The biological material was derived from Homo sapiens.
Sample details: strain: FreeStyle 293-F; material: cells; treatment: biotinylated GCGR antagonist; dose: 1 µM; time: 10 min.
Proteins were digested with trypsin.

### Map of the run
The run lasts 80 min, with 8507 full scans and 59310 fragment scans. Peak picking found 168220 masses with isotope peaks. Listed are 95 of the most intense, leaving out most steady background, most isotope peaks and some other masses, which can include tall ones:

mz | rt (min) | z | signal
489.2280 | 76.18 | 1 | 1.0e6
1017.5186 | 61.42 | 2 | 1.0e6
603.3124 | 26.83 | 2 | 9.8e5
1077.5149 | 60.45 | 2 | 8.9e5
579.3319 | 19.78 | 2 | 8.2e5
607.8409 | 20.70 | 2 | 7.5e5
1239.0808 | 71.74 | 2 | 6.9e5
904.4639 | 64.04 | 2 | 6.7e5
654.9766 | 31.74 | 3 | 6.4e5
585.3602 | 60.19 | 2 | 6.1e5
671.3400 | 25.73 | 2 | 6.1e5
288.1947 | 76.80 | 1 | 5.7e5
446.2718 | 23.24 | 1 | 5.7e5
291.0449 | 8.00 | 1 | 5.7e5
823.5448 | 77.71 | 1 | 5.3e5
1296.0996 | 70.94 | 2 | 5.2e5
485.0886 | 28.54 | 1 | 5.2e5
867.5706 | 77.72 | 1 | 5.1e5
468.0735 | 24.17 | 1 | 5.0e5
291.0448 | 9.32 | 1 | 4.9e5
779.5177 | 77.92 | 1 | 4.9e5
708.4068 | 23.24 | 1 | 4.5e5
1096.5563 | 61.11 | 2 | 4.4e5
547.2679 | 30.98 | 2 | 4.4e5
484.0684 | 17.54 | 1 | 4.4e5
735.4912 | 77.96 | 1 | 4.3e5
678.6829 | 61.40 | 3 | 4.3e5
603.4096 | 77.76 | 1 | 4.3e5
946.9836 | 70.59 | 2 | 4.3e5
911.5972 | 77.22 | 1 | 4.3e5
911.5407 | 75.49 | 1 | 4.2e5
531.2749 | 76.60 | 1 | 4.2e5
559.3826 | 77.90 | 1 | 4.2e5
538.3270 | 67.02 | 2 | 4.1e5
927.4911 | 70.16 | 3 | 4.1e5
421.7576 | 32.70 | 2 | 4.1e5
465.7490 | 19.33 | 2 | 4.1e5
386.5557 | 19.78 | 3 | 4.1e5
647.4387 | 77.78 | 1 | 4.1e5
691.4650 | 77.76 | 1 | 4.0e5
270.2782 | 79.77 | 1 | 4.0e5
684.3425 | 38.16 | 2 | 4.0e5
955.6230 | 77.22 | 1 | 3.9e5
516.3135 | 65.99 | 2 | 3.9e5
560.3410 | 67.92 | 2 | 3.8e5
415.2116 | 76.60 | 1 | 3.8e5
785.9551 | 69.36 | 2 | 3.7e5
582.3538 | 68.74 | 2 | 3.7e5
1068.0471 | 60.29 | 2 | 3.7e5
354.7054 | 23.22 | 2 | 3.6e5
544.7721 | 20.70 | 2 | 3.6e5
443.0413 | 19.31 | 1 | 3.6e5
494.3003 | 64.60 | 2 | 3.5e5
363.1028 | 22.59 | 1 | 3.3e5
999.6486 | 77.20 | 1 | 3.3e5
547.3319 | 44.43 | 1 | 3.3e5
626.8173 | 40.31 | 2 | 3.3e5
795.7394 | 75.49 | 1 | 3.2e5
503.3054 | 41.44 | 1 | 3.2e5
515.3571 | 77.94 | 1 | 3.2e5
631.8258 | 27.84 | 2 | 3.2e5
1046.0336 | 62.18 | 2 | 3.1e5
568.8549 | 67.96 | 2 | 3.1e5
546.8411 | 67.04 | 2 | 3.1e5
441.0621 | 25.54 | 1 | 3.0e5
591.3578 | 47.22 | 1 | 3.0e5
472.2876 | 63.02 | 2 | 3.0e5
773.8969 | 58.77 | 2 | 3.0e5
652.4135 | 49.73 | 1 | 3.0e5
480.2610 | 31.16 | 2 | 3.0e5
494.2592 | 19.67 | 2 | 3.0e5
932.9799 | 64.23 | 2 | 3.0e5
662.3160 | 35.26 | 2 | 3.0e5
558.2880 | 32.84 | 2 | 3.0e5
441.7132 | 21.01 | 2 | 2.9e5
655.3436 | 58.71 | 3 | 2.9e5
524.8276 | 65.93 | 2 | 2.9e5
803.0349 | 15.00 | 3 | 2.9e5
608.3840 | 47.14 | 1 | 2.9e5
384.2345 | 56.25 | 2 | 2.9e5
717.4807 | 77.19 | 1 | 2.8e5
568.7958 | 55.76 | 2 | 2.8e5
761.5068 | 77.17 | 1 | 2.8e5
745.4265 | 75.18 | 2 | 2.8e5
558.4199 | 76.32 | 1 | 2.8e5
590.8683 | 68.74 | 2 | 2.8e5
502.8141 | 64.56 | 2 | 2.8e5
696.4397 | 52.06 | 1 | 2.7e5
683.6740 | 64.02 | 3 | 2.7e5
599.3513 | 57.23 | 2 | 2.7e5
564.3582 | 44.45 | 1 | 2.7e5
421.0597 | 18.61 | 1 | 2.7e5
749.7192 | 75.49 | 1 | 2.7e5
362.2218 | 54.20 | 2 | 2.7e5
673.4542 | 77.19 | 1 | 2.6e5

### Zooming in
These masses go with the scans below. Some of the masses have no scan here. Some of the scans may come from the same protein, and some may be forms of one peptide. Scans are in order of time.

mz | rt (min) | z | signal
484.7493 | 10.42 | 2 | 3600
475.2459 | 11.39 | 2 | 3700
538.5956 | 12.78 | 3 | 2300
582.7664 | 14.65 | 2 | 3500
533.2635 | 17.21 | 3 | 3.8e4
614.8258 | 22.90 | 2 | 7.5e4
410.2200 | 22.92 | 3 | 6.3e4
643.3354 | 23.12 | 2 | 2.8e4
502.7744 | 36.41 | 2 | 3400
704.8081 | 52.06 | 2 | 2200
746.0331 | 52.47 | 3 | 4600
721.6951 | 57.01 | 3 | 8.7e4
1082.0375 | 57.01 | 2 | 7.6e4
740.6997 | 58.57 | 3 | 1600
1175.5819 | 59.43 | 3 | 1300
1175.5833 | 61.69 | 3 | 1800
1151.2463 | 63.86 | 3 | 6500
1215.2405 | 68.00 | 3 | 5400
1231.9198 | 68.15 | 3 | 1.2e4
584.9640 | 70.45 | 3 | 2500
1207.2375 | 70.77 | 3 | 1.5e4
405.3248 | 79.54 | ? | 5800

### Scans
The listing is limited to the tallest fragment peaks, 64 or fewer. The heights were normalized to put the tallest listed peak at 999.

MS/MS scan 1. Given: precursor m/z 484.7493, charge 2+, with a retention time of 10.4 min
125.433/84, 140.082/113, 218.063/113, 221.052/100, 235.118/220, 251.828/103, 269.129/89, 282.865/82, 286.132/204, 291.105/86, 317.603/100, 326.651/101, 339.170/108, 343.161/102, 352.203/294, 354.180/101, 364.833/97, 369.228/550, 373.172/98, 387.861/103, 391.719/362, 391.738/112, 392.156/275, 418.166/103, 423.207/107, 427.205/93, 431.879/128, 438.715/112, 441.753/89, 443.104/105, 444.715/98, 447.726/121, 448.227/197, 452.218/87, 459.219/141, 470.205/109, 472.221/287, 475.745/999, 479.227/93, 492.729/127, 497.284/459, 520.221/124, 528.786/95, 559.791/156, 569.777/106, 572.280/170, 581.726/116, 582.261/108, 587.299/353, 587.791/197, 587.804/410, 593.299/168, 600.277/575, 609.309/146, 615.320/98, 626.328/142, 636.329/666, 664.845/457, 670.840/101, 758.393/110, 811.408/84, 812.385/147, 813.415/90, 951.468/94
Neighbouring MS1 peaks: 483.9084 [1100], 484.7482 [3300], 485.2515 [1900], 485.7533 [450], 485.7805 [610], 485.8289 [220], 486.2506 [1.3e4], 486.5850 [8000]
Peaks accounted for:
* 369.228 = y(3)
* 497.284 = y(4)
* 626.328 = y(5)
* 391.719 = y(6)²⁺
* 472.221 = b(3)
* 600.277 = b(4)
* 352.203 = y(3)-NH3
* 609.309 = y(5)-NH3
* 582.261 = b(4)-H2O
* 572.280 = a(4)
* 475.745 = precursor-H2O²⁺
* 452.218 = EQPP internal
Likeliest peptide: (+57.02)-EREQPPR (more likely than not, 70%) / E(+57.02)REQPPR (less likely, 20%)
The fragments leave the site open.
Source protein: Non-POU domain-containing octamer-binding protein (NONO, Q15233) (or a close relative)

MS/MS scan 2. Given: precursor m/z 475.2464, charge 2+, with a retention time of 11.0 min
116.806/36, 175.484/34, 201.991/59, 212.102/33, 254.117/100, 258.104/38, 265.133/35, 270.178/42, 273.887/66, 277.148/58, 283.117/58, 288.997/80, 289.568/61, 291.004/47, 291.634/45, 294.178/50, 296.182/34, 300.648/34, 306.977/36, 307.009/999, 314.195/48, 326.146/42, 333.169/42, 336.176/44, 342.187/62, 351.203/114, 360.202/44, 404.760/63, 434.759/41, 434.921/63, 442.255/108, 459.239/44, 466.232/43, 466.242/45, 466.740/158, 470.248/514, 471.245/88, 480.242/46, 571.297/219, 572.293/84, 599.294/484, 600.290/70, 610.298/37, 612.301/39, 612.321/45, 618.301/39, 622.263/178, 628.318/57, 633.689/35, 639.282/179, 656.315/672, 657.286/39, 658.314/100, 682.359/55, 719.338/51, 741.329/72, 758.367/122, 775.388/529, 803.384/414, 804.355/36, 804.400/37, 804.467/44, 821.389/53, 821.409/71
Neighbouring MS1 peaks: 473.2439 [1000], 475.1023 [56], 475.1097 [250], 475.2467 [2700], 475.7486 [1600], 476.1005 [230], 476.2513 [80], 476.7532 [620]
Peaks accounted for:
* 294.178 = y(2)
* 351.203 = y(3)
* 480.242 = y(4)
* 342.187 = b(2)
* 470.248 = b(3)
* 599.294 = b(4)
* 656.315 = b(5)
* 803.384 = b(6)
* 719.338 = y(6)-NH3
* 291.634 = b(4)-NH3²⁺
* 639.282 = b(5)-NH3
* 314.195 = a(2)
* 442.255 = a(3)
* 571.297 = a(4)
* 628.318 = a(5)
* 775.388 = a(6)
* 466.242 = precursor-H2O²⁺
* 466.740 = precursor-NH3²⁺
Likeliest peptide: (+57.02)-RQQEGFK (less likely, 35%)
Source protein: Non-POU domain-containing octamer-binding protein (NONO, Q15233) (or a close relative), if the peptide is right

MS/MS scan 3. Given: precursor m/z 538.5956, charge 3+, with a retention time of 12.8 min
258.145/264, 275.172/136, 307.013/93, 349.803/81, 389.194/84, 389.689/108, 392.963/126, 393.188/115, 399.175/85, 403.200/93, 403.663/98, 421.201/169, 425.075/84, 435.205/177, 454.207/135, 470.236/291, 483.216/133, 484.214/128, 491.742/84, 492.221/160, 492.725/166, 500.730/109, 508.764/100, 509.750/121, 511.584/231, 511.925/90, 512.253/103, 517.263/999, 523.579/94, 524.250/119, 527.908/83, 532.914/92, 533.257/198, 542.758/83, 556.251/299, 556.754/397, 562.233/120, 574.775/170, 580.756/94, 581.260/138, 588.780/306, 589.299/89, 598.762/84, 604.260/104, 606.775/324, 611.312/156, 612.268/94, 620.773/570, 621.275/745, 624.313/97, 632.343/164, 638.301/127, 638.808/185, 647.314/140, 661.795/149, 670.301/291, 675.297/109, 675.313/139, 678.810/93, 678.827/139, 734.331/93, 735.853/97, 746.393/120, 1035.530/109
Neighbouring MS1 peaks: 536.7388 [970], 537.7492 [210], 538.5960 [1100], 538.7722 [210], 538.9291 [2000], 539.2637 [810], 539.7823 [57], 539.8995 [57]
Peaks accounted for:
* 275.172 = y(2)
* 470.236 = y(7)²⁺
* 562.233 = b(4)
* 675.313 = b(5)
* 435.205 = b(6)²⁺
* 492.221 = b(7)²⁺
* 556.251 = b(8)²⁺
* 620.773 = b(9)²⁺
* 670.301 = b(10)²⁺
* 734.331 = b(11)²⁺
* 258.145 = y(2)-NH3
* 1035.530 = y(8)-NH3
* 647.314 = y(10)-NH3²⁺
* 611.312 = b(5)-CH4SO
* 483.216 = b(7)-H2O²⁺
* 612.268 = b(9)-NH3²⁺
* 661.795 = b(10)-NH3²⁺
* 517.263 = precursor-CH4SO³⁺
* 532.914 = precursor-NH3³⁺
* 492.725 = b(7)²⁺+i
* 556.754 = b(8)²⁺+i
* 621.275 = b(9)²⁺+i
Likeliest peptide: RM(+15.99)EELH(+57.02)NQEVQK (highly likely, 90%)
Source protein: Non-POU domain-containing octamer-binding protein (NONO, Q15233)

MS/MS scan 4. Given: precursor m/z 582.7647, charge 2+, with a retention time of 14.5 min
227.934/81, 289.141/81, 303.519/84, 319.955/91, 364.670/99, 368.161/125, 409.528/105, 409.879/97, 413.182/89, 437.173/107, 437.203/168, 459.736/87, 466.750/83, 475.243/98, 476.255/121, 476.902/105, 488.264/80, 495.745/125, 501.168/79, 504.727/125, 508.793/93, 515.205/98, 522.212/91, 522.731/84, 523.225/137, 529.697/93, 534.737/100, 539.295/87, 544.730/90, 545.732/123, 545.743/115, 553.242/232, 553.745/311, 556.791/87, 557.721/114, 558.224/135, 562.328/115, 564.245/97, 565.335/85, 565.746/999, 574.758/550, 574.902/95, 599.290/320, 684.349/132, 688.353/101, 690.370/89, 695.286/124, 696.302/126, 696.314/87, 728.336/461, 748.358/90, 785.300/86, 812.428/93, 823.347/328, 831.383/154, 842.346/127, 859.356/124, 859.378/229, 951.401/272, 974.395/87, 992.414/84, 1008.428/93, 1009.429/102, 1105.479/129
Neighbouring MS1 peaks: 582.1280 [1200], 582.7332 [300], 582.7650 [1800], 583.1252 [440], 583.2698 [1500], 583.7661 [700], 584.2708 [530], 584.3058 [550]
Peaks accounted for:
* 437.203 = y(3)
* 695.286 = y(5)
* 823.347 = y(6)
* 951.401 = y(7)
* 599.290 = b(4)
* 728.336 = b(5)
* 364.670 = b(5)²⁺
* 859.378 = b(6)
* 842.346 = b(6)-NH3
* 831.383 = a(6)
Likeliest peptide: (+57.02)-RQQEEMMR (about even, 60%)
Source protein: Non-POU domain-containing octamer-binding protein (NONO, Q15233), if the peptide is right

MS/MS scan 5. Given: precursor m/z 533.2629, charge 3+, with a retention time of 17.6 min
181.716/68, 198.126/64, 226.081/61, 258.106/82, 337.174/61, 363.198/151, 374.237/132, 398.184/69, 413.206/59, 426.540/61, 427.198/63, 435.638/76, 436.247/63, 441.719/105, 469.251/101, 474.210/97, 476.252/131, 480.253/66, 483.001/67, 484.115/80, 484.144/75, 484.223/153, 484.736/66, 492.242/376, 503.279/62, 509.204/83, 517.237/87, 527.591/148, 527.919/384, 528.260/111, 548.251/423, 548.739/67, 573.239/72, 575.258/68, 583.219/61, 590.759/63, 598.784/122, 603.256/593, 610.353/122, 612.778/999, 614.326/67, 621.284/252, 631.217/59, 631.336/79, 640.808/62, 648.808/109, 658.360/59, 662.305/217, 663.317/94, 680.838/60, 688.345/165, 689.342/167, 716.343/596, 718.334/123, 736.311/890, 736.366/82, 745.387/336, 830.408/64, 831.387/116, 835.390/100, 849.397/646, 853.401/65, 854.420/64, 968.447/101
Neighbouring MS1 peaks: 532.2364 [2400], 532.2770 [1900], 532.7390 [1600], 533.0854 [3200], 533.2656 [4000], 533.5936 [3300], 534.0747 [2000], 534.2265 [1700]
Peaks accounted for:
* 374.237 = y(3)
* 503.279 = y(4)
* 631.336 = y(5)
* 745.387 = y(6)
* 441.719 = y(7)²⁺
* 474.210 = b(3)
* 603.256 = b(4)
* 716.343 = b(5)
* 853.401 = b(6)
* 427.198 = b(6)²⁺
* 484.223 = b(7)²⁺
* 548.251 = b(8)²⁺
* 612.778 = b(9)²⁺
* 662.305 = b(10)²⁺
* 614.326 = y(5)-NH3
* 835.390 = b(6)-H2O
* 575.258 = a(4)
* 688.345 = a(5)
* 527.591 = precursor-NH3³⁺
* 258.106 = QE internal
* 509.204 = HNQE internal
Likeliest peptide: (+57.02)-RMEELHNQEVQK (about even, 50%) / RME(+57.02)ELHNQEVQK (less likely, 10%) / RM(+57.02)EELHNQEVQK (less likely, 10%)
The fragments leave the site open.
Source protein: Non-POU domain-containing octamer-binding protein (NONO, Q15233), if the peptide is right

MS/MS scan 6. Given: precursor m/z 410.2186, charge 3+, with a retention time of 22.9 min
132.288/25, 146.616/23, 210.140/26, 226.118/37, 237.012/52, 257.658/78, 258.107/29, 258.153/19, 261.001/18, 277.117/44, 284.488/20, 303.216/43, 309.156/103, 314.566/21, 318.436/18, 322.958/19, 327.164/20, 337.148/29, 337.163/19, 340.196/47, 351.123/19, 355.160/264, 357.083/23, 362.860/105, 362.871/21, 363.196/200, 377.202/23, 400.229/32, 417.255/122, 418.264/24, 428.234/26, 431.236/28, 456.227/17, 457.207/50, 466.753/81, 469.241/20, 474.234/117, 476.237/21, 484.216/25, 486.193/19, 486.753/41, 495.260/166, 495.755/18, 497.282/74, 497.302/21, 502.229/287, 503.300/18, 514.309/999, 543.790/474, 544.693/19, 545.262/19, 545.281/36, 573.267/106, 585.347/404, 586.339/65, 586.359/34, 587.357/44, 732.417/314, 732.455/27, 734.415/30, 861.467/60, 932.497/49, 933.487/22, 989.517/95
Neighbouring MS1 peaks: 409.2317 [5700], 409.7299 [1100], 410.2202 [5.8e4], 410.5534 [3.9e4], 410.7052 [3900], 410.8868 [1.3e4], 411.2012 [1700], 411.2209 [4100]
Peaks accounted for:
* 303.216 = y(2)
* 417.255 = y(3)
* 514.309 = y(4)
* 257.658 = y(4)²⁺
* 585.347 = y(5)
* 732.417 = y(6)
* 861.467 = y(7)
* 431.236 = y(7)²⁺
* 932.497 = y(8)
* 466.753 = y(8)²⁺
* 989.517 = y(9)
* 495.260 = y(9)²⁺
* 543.790 = y(10)²⁺
* 362.860 = y(10)³⁺
* 400.229 = y(3)-NH3
* 497.282 = y(4)-NH3
* 486.753 = y(9)-NH3²⁺
* 226.118 = APG internal
* 258.107 = GAE internal
* 277.117 = EF internal
* 340.196 = PNK internal
* 355.160 = PGAE internal
* 502.229 = PGAEF internal
* 573.267 = PGAEFA internal
Likeliest peptide: AAPGAEFAPNKR (almost certain, 99%)
Source protein: Non-POU domain-containing octamer-binding protein (NONO, Q15233)

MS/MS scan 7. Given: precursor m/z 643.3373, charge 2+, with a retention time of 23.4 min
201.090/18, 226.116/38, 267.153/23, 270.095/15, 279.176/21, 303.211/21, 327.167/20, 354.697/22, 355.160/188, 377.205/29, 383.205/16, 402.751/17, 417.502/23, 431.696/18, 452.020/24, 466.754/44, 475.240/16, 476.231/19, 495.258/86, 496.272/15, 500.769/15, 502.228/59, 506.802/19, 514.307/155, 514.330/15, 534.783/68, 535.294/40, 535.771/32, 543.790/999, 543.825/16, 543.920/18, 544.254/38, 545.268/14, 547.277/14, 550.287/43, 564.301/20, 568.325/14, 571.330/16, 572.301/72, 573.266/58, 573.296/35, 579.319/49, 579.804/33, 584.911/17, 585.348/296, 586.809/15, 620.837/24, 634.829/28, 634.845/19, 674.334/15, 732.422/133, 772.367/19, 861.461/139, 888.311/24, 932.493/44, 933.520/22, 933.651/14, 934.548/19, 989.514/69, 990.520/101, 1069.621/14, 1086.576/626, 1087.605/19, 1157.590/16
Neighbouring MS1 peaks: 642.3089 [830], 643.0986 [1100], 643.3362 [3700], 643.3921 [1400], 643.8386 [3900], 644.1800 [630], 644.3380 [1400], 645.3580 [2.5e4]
Relative to scan 6, the neutral mass is about 57.03 Da heavier. The peaks in common include that scan's y(5), y(6), y(7), y(8), y(8)²⁺, y(9), y(9)²⁺ and y(10)²⁺.
Peaks accounted for:
* 303.211 = y(2)
* 514.307 = y(4)
* 585.348 = y(5)
* 732.422 = y(6)
* 861.461 = y(7)
* 932.493 = y(8)
* 466.754 = y(8)²⁺
* 989.514 = y(9)
* 495.258 = y(9)²⁺
* 1086.576 = y(10)
* 543.790 = y(10)²⁺
* 1157.590 = y(11)
* 772.367 = b(8)
* 568.325 = y(5)-NH3
* 534.783 = y(10)-H2O²⁺
* 547.277 = b(11)-H2O²⁺
* 634.829 = precursor-NH3²⁺
* 355.160 = PGAE internal
* 502.228 = PGAEF internal
* 573.266 = PGAEFA internal
Likeliest peptide: (+57.02)-AAPGAEFAPNKR (highly likely, 85%)
Source protein: Non-POU domain-containing octamer-binding protein (NONO, Q15233)

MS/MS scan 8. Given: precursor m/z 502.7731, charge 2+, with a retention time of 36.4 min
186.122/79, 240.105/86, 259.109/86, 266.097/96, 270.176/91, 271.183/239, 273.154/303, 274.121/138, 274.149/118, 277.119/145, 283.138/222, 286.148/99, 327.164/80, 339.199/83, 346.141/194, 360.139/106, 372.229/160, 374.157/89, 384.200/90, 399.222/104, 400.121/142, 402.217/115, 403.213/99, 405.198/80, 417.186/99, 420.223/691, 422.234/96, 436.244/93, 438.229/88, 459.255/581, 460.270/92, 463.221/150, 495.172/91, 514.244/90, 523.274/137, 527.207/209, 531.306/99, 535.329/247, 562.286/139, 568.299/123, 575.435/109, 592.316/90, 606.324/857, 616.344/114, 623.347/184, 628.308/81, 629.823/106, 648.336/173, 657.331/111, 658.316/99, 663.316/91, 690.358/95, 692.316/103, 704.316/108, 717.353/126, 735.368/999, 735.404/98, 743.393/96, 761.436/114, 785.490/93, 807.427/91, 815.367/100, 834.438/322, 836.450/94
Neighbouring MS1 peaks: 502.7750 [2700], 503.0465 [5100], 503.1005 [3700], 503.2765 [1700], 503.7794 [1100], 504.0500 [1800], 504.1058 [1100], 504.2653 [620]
Peaks accounted for:
* 372.229 = y(4)
* 459.255 = y(5)
* 606.324 = y(6)
* 735.368 = y(7)
* 834.438 = y(8)
* 399.222 = b(4)
* 690.358 = b(7)
* 717.353 = y(7)-H2O
* 273.154 = SGK internal
* 420.223 = FSGK internal
* 463.221 = VEFS internal
Likeliest peptide: GIVEFSGKPA (almost certain, 99%)
Source protein: Non-POU domain-containing octamer-binding protein (NONO, Q15233)

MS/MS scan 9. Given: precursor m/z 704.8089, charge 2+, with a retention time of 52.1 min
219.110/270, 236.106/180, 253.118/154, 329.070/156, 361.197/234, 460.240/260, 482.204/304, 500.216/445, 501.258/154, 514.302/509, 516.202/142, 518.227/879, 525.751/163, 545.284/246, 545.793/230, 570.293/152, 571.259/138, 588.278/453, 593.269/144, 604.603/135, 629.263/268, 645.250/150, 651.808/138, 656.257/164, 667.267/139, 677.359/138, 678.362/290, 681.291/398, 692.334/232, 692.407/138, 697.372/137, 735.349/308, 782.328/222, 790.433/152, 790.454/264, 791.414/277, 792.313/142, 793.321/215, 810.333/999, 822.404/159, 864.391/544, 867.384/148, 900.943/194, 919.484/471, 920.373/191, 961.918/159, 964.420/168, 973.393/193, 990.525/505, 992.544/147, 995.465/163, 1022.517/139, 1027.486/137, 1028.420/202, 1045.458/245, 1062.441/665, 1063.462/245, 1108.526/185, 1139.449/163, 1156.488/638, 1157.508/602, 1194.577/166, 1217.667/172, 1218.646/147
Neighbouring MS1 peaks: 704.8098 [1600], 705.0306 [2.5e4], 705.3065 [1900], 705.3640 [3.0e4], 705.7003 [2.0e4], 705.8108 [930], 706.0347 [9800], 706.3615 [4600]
Peaks accounted for:
* 253.118 = y(2)
* 1062.441 = y(9)
* 219.110 = b(2)
* 588.278 = b(6)
* 735.349 = b(7)
* 864.391 = b(8)
* 1156.488 = b(10)
* 656.257 = y(5)-H2O
* 571.259 = b(6)-NH3
* 1139.449 = b(10)-NH3
* 518.227 = PGSFE internal
* 681.291 = PGSFEY internal
Likeliest peptide: FAQPGSFEYEYA (almost certain, 99%)
Source protein: Non-POU domain-containing octamer-binding protein (NONO, Q15233)

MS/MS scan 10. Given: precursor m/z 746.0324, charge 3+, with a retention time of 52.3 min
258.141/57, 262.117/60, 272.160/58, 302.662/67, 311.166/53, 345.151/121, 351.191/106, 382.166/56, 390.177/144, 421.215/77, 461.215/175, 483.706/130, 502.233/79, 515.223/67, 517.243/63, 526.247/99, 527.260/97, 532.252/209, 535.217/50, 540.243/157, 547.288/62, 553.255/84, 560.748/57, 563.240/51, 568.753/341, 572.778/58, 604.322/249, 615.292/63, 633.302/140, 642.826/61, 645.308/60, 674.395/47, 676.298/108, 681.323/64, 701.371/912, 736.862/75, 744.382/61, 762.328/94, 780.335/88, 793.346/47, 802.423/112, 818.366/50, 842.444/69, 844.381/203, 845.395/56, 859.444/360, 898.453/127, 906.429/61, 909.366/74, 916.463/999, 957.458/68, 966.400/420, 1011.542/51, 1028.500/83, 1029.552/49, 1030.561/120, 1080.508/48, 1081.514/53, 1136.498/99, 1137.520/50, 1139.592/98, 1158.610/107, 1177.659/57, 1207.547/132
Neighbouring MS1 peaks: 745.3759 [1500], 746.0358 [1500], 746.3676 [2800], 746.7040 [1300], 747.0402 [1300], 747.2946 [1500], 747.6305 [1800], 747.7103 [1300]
Peaks accounted for:
* 604.322 = y(5)
* 302.662 = y(5)²⁺
* 701.371 = y(6)
* 351.191 = y(6)²⁺
* 802.423 = y(7)
* 859.444 = y(8)
* 916.463 = y(9)
* 1029.552 = y(10)
* 262.117 = b(2)
* 390.177 = b(3)
* 461.215 = b(4)
* 532.252 = b(5)
* 633.302 = b(6)
* 780.335 = b(7)
* 909.366 = b(8)
* 966.400 = b(9)
* 1136.498 = b(11)
* 1207.547 = b(12)
* 421.215 = y(8)-H2O²⁺
* 898.453 = y(9)-H2O
* 1011.542 = y(10)-H2O
* 1139.592 = y(12)-H2O
* 515.223 = b(5)-NH3
* 615.292 = b(6)-H2O
* 762.328 = b(7)-H2O
* 527.260 = PPAFN internal
Likeliest peptide: (+57.02)-FGQAATM(+15.99)EGIGAIGGTPPAFNR (more likely than not, 70%)
Source protein: Non-POU domain-containing octamer-binding protein (NONO, Q15233), if the peptide is right

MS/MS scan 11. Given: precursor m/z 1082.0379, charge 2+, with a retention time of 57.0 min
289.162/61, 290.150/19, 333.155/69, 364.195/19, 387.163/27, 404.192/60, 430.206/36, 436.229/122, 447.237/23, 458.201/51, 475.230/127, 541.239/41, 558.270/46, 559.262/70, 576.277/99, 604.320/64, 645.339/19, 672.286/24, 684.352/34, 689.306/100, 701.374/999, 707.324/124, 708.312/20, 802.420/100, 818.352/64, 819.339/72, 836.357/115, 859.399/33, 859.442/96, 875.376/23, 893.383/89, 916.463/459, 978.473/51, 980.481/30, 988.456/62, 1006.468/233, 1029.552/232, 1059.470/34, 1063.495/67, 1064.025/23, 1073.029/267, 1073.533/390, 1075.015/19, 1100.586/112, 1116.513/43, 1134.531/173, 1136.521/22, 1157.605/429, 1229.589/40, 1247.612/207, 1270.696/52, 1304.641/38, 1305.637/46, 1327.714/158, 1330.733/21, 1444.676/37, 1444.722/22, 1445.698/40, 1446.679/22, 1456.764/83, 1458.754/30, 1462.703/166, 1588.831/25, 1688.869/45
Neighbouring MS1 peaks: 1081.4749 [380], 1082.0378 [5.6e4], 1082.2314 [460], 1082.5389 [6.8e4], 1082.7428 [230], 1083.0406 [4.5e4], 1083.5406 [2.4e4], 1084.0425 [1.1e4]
Peaks accounted for:
* 289.162 = y(2)
* 436.229 = y(3)
* 604.320 = y(5)
* 701.374 = y(6)
* 802.420 = y(7)
* 859.442 = y(8)
* 916.463 = y(9)
* 1029.552 = y(10)
* 1100.586 = y(11)
* 1157.605 = y(12)
* 1270.696 = y(13)
* 1327.714 = y(14)
* 1456.764 = y(15)
* 333.155 = b(3)
* 404.192 = b(4)
* 475.230 = b(5)
* 576.277 = b(6)
* 707.324 = b(7)
* 836.357 = b(8)
* 893.383 = b(9)
* 1006.468 = b(10)
* 1063.495 = b(11)
* 1134.531 = b(12)
* 1247.612 = b(13)
* 1304.641 = b(14)
* 1462.703 = b(16)
* 684.352 = y(6)-NH3
* 387.163 = b(4)-NH3
* 458.201 = b(5)-NH3
* 558.270 = b(6)-H2O
* 689.306 = b(7)-H2O
* 818.352 = b(8)-H2O
* 819.339 = b(8)-NH3
* 875.376 = b(9)-H2O
* 988.456 = b(10)-H2O
* 1116.513 = b(12)-H2O
* 1229.589 = b(13)-H2O
* 1444.676 = b(16)-H2O
* 447.237 = a(5)
* 978.473 = a(10)
* 1073.029 = precursor-H2O²⁺
* 1073.533 = precursor-NH3²⁺
* 430.206 = PAFN internal
* 1305.637 = b(14)+i
Likeliest peptide: FGQAATMEGIGAIGGTPPAFNR (almost certain, 99%)
Source protein: Non-POU domain-containing octamer-binding protein (NONO, Q15233)

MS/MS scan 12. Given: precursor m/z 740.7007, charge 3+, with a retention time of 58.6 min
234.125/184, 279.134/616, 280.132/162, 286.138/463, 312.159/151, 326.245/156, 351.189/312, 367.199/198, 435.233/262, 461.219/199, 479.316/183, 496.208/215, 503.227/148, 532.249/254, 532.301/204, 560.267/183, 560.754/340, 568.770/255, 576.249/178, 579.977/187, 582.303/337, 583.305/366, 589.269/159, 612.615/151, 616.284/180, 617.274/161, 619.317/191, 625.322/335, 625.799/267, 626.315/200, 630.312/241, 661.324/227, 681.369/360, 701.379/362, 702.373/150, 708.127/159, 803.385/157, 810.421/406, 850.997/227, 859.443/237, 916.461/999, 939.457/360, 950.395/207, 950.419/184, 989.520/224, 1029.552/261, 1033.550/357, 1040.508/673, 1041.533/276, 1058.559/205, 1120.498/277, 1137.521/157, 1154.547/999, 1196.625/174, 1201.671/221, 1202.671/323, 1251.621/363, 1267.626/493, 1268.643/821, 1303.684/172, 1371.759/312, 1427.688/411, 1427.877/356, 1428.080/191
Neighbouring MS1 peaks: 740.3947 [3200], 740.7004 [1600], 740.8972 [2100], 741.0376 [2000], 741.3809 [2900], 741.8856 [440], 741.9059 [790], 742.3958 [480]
Peaks accounted for:
* 701.379 = y(6)
* 351.189 = y(6)²⁺
* 859.443 = y(8)
* 916.461 = y(9)
* 1029.552 = y(10)
* 461.219 = b(4)
* 532.249 = b(5)
* 950.395 = b(9)
* 1120.498 = b(11)
* 616.284 = b(6)-NH3
* 234.125 = a(2)
Likeliest peptide: (+57.02)-FGQAATMEGIGAIGGTPPAFNR (less likely, 30%)
Source protein: Non-POU domain-containing octamer-binding protein (NONO, Q15233), if the peptide is right

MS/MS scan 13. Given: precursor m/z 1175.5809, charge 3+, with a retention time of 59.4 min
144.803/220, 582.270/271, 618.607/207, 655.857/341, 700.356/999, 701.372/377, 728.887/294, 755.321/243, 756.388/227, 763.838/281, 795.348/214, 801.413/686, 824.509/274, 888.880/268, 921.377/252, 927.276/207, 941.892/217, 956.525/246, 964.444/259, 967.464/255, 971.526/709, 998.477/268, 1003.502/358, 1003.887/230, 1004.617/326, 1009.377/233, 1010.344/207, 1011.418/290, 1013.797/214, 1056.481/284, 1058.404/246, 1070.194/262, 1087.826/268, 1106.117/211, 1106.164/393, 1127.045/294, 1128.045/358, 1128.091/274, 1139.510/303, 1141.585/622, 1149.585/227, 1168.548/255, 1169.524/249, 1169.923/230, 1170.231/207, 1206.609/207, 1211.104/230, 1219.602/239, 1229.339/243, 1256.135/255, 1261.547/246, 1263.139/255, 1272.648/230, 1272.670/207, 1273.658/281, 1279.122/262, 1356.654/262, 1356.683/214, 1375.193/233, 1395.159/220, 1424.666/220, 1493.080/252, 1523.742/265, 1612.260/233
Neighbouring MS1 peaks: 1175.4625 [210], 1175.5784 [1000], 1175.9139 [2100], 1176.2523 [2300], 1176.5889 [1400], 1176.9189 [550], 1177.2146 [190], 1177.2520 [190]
Peaks accounted for:
* 700.356 = y(6)
* 801.413 = y(7)
* 971.526 = y(9)
* 1127.045 = y(22)²⁺
* 1211.104 = y(24)²⁺
* 582.270 = b(6)
* 1003.502 = b(11)
* 1272.648 = b(14)
* 1523.742 = b(17)
* 1169.923 = precursor-NH3³⁺
* 1273.658 = b(14)+i
Likeliest peptide: (+57.02)-GAMPPAPVPAGTPAPPGPATMM(+15.99)PDGTLGLTPPTTER (less likely, 20%) / (+57.02)-GAMPPAPVPAGTPAPPGPATM(+15.99)MPDGTLGLTPPTTER (less likely, 15%)
The fragments leave the site open.
Source protein: Non-POU domain-containing octamer-binding protein (NONO, Q15233), if the peptide is right

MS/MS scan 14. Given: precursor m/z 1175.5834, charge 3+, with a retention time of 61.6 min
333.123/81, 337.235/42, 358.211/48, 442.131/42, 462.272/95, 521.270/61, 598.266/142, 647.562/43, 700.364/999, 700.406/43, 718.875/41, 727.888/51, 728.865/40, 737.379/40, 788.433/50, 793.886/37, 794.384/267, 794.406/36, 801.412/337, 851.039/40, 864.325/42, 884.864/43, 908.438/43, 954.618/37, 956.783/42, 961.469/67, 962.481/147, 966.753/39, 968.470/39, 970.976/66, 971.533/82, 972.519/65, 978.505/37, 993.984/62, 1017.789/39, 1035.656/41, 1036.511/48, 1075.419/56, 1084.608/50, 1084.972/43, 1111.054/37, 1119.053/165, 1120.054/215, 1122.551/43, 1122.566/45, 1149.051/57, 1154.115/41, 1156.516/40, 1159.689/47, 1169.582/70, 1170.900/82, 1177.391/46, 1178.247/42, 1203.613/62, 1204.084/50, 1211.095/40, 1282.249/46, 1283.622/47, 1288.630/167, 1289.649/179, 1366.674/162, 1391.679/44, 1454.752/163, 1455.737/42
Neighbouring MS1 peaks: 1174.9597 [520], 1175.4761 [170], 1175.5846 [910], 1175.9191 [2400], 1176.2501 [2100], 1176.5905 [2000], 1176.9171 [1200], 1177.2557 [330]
Peaks accounted for:
* 700.364 = y(6)
* 801.412 = y(7)
* 1084.608 = y(10)
* 1454.752 = y(14)
* 727.888 = y(14)²⁺
* 1119.053 = y(22)²⁺
* 333.123 = b(3)
* 598.266 = b(6)
* 794.384 = b(8)
* 962.481 = b(10)
* 1288.630 = b(14)
* 718.875 = y(14)-H2O²⁺
* 1455.737 = y(30)-NH3²⁺
* 1169.582 = precursor-H2O³⁺
* 462.272 = PPAPV internal
* 521.270 = PPGPAT internal
Likeliest peptide: (+57.02)-GAM(+15.99)PPAPVPAGTPAPPGPATMMPDGTLGLTPPTTER (about even, 40%)
Source protein: Non-POU domain-containing octamer-binding protein (NONO, Q15233), if the peptide is right

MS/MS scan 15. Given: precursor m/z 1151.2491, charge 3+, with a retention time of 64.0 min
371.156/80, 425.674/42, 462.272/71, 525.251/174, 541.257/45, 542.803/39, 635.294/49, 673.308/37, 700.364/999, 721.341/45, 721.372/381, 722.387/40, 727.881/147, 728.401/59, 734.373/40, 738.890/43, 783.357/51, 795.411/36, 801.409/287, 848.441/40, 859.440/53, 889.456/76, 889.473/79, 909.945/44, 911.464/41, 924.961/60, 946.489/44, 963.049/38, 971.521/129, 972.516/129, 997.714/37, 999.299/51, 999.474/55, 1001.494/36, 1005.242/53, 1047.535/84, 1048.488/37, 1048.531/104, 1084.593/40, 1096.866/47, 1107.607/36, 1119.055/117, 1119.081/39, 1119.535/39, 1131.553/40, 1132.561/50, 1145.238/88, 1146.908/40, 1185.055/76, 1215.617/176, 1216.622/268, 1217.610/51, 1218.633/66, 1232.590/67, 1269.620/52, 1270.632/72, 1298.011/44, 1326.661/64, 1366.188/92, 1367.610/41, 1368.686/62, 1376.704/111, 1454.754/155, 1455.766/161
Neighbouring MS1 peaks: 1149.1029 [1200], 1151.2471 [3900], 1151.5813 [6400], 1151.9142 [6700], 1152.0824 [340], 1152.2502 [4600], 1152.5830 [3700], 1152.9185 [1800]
Peaks accounted for:
* 700.364 = y(6)
* 801.409 = y(7)
* 971.521 = y(9)
* 1084.593 = y(10)
* 542.803 = y(10)²⁺
* 1454.754 = y(14)
* 727.881 = y(14)²⁺
* 1119.055 = y(22)²⁺
* 1366.188 = y(28)²⁺
* 525.251 = b(6)
* 721.372 = b(8)
* 889.456 = b(10)
* 946.489 = b(11)
* 1047.535 = b(12)
* 1215.617 = b(14)
* 1145.238 = precursor-H2O³⁺
* 371.156 = PDGT internal
* 462.272 = PPAPV internal
* 972.516 = y(9)+i
* 1048.531 = b(12)+i
* 1455.766 = y(14)+i
Likeliest peptide: GAMPPAPVPAGTPAPPGPATMMPDGTLGLTPPTTER (highly likely, 90%)
Source protein: Non-POU domain-containing octamer-binding protein (NONO, Q15233)

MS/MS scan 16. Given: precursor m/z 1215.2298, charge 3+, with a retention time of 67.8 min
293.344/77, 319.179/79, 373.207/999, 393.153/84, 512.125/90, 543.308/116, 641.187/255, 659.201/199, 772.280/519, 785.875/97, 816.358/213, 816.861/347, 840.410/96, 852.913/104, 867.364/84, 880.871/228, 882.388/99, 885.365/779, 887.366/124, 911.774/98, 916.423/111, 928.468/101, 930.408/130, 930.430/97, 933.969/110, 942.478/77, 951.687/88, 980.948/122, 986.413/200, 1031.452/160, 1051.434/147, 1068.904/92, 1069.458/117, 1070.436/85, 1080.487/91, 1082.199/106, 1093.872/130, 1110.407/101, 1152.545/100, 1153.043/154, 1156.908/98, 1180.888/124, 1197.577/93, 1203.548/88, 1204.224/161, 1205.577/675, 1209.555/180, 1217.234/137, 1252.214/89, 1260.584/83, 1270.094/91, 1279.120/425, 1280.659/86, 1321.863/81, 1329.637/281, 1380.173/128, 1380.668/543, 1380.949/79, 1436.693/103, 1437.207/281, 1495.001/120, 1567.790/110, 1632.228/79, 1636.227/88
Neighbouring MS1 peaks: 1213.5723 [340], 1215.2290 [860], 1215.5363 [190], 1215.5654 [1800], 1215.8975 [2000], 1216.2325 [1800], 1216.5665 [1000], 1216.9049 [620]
Peaks accounted for:
* 373.207 = y(3)
* 543.308 = y(5)
* 916.423 = y(8)
* 1031.452 = y(9)
* 816.358 = y(14)²⁺
* 880.871 = y(15)²⁺
* 930.408 = y(16)²⁺
* 980.948 = y(17)²⁺
* 1205.577 = y(21)²⁺
* 1279.120 = y(22)²⁺
* 1329.637 = y(23)²⁺
* 1380.173 = y(24)²⁺
* 1436.693 = y(25)²⁺
* 512.125 = b(5)
* 659.201 = b(6)
* 772.280 = b(7)
* 885.365 = b(8)
* 986.413 = b(9)
* 942.478 = b(17)²⁺
* 1636.227 = b(29)²⁺
* 1270.094 = y(22)-H2O²⁺
* 641.187 = b(6)-H2O
* 867.364 = b(8)-H2O
* 1069.458 = b(10)-H2O
* 933.969 = b(17)-NH3²⁺
* 1209.555 = precursor-NH3³⁺
* 816.861 = y(14)²⁺+i
Likeliest peptide: C(+47.98)SEGSFLLTTFPRPVTVEPM(+15.99)DQLDDEEGLPEK (less likely, 35%)
Source protein: Non-POU domain-containing octamer-binding protein (NONO, Q15233), if the peptide is right

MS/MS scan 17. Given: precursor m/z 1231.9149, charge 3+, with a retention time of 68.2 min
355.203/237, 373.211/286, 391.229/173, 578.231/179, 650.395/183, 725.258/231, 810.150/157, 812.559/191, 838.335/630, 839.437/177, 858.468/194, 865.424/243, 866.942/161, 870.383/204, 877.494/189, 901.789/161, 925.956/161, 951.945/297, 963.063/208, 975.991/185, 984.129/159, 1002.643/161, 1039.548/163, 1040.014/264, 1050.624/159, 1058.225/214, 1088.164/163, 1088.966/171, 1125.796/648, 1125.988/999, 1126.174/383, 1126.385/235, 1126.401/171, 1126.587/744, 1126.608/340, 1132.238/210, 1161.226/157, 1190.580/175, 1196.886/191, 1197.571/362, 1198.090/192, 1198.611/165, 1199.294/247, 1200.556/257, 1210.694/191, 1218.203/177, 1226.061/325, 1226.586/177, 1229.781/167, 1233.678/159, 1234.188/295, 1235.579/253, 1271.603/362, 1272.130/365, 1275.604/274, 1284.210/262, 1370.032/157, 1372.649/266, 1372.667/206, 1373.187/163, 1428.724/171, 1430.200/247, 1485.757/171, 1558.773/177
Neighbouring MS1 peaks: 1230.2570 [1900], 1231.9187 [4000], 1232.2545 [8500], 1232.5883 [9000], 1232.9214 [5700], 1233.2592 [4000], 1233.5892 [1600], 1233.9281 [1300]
Peaks accounted for:
* 373.211 = y(3)
* 1197.571 = y(21)²⁺
* 1428.724 = y(25)²⁺
* 1558.773 = y(27)²⁺
* 725.258 = b(6)
* 838.335 = b(7)
* 925.956 = b(16)²⁺
* 1040.014 = b(18)²⁺
* 1275.604 = b(22)²⁺
* 355.203 = y(3)-H2O
Likeliest peptide: (+57.02)-C(+57.02)SEGSFLLTTFPRPVTVEPMDQLDDEEGLPEK (less likely, 20%) / C(+57.02)SE(+57.02)GSFLLTTFPRPVTVEPMDQLDDEEGLPEK (less likely, 5%)
The fragments leave the site open.
Source protein: Non-POU domain-containing octamer-binding protein (NONO, Q15233), if the peptide is right

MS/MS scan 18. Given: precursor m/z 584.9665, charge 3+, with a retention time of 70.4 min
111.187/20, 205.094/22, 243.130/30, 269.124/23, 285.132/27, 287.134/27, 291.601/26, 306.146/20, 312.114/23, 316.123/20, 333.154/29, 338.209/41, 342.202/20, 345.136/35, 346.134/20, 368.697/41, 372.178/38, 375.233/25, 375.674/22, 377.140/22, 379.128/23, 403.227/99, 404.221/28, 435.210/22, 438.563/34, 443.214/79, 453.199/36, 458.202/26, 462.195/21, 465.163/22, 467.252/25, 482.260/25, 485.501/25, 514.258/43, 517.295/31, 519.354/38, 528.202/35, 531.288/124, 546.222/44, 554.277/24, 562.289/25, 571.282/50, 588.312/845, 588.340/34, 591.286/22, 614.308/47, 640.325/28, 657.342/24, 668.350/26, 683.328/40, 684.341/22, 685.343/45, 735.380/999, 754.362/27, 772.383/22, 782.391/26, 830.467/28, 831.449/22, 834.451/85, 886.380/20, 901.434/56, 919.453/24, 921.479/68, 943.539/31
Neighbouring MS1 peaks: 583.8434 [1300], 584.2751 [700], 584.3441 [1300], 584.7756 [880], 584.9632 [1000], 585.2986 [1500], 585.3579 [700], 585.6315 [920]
Peaks accounted for:
* 403.227 = y(3)
* 531.288 = y(4)
* 588.312 = y(5)
* 735.380 = y(6)
* 834.451 = y(7)
* 921.479 = y(8)
* 243.130 = b(2)
* 614.308 = b(5)
* 685.343 = b(6)
* 919.453 = b(8)
* 287.134 = y(2)-NH3
* 514.258 = y(4)-NH3
* 571.282 = y(5)-NH3
* 338.209 = b(3)-H2O
* 467.252 = b(4)-H2O
* 901.434 = b(8)-H2O
* 306.146 = AFS internal
* 333.154 = FGQ internal
* 372.178 = LEE internal
* 443.214 = LEEA internal
Likeliest peptide: ELLEEAFSVFGQVER (almost certain, 99%)
Source protein: Non-POU domain-containing octamer-binding protein (NONO, Q15233)

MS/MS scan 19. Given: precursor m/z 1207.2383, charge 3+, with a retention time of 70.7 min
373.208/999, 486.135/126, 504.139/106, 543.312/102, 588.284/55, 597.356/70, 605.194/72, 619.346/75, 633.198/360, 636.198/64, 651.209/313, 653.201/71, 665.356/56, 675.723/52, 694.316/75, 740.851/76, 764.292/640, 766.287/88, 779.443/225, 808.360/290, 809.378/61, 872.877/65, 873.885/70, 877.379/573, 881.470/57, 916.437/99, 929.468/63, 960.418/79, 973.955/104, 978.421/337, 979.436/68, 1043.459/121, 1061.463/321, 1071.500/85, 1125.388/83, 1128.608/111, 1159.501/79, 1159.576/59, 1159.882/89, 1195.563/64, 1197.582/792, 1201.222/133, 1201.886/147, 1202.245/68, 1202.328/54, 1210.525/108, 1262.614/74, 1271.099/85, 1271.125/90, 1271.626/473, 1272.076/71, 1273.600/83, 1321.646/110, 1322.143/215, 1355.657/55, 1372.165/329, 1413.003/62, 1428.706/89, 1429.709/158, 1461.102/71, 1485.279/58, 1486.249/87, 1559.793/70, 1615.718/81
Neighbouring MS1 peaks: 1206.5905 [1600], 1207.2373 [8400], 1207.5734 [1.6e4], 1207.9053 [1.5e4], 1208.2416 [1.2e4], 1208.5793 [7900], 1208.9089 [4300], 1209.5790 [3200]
Peaks accounted for:
* 373.208 = y(3)
* 543.312 = y(5)
* 916.437 = y(8)
* 694.316 = y(12)²⁺
* 1615.718 = y(14)
* 808.360 = y(14)²⁺
* 872.877 = y(15)²⁺
* 1197.582 = y(21)²⁺
* 1271.125 = y(22)²⁺
* 1321.646 = y(23)²⁺
* 1372.165 = y(24)²⁺
* 1428.706 = y(25)²⁺
* 504.139 = b(5)
* 651.209 = b(6)
* 764.292 = b(7)
* 877.379 = b(8)
* 978.421 = b(9)
* 1262.614 = y(22)-NH3²⁺
* 486.135 = b(5)-H2O
* 633.198 = b(6)-H2O
* 960.418 = b(9)-H2O
* 1061.463 = b(10)-H2O
* 929.468 = b(17)-H2O²⁺
* 1201.222 = precursor-H2O³⁺
* 1322.143 = y(23)²⁺+i
Likeliest peptide: C(+39.99)SEGSFLLTTFPRPVTVEPMDQLDDEEGLPEK (less likely, 35%)
Source protein: Non-POU domain-containing octamer-binding protein (NONO, Q15233), if the peptide is right

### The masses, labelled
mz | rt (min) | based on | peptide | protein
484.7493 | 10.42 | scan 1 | (+57.02)-EREQPPR (site uncertain) | NONO (or a close relative)
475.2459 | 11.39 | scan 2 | (+57.02)-RQQEGFK (only a guess) | NONO (or a close relative), if the peptide is right
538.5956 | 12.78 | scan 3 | RM(+15.99)EELH(+57.02)NQEVQK | NONO
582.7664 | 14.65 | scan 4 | (+57.02)-RQQEEMMR (uncertain) | NONO, if the peptide is right
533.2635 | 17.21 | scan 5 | (+57.02)-RMEELHNQEVQK (only a guess) | NONO, if the peptide is right
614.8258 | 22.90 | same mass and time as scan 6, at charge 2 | AAPGAEFAPNKR | NONO
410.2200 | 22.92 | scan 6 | AAPGAEFAPNKR | NONO
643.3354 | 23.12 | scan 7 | (+57.02)-AAPGAEFAPNKR | NONO
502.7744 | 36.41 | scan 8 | GIVEFSGKPA | NONO
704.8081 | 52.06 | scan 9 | FAQPGSFEYEYA | NONO
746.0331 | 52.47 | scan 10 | (+57.02)-FGQAATM(+15.99)EGIGAIGGTPPAFNR (uncertain) | NONO, if the peptide is right
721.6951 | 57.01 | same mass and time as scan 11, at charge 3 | FGQAATMEGIGAIGGTPPAFNR | NONO
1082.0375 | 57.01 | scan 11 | FGQAATMEGIGAIGGTPPAFNR | NONO
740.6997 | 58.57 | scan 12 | (+57.02)-FGQAATMEGIGAIGGTPPAFNR (only a guess) | NONO, if the peptide is right
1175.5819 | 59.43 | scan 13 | (+57.02)-GAMPPAPVPAGTPAPPGPATMM(+15.99)PDGTLGLTPPTTER (only a guess) | NONO, if the peptide is right
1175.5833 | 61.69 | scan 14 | (+57.02)-GAM(+15.99)PPAPVPAGTPAPPGPATMMPDGTLGLTPPTTER (only a guess) | NONO, if the peptide is right
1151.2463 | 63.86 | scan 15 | GAMPPAPVPAGTPAPPGPATMMPDGTLGLTPPTTER | NONO
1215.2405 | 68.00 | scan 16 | C(+47.98)SEGSFLLTTFPRPVTVEPM(+15.99)DQLDDEEGLPEK (only a guess) | NONO, if the peptide is right
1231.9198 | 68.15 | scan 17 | (+57.02)-C(+57.02)SEGSFLLTTFPRPVTVEPMDQLDDEEGLPEK (only a guess) | NONO, if the peptide is right
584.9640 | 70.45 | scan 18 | ELLEEAFSVFGQVER | NONO
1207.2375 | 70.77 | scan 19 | C(+39.99)SEGSFLLTTFPRPVTVEPMDQLDDEEGLPEK (only a guess) | NONO, if the peptide is right
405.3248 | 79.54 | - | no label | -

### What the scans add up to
- Scans 1, 3, 6, 7, 8, 9, 11, 15 and 18: 8 peptides of Non-POU domain-containing octamer-binding protein (NONO, Q15233). These scans cover residues 162-176, 191-200, 250-268, 325-336 and 399-468 of its 471 residues. 1 of the peptides could also come from a close relative. Scans 2, 4, 5, 10, 12, 13, 14, 16, 17 and 19 may belong here too.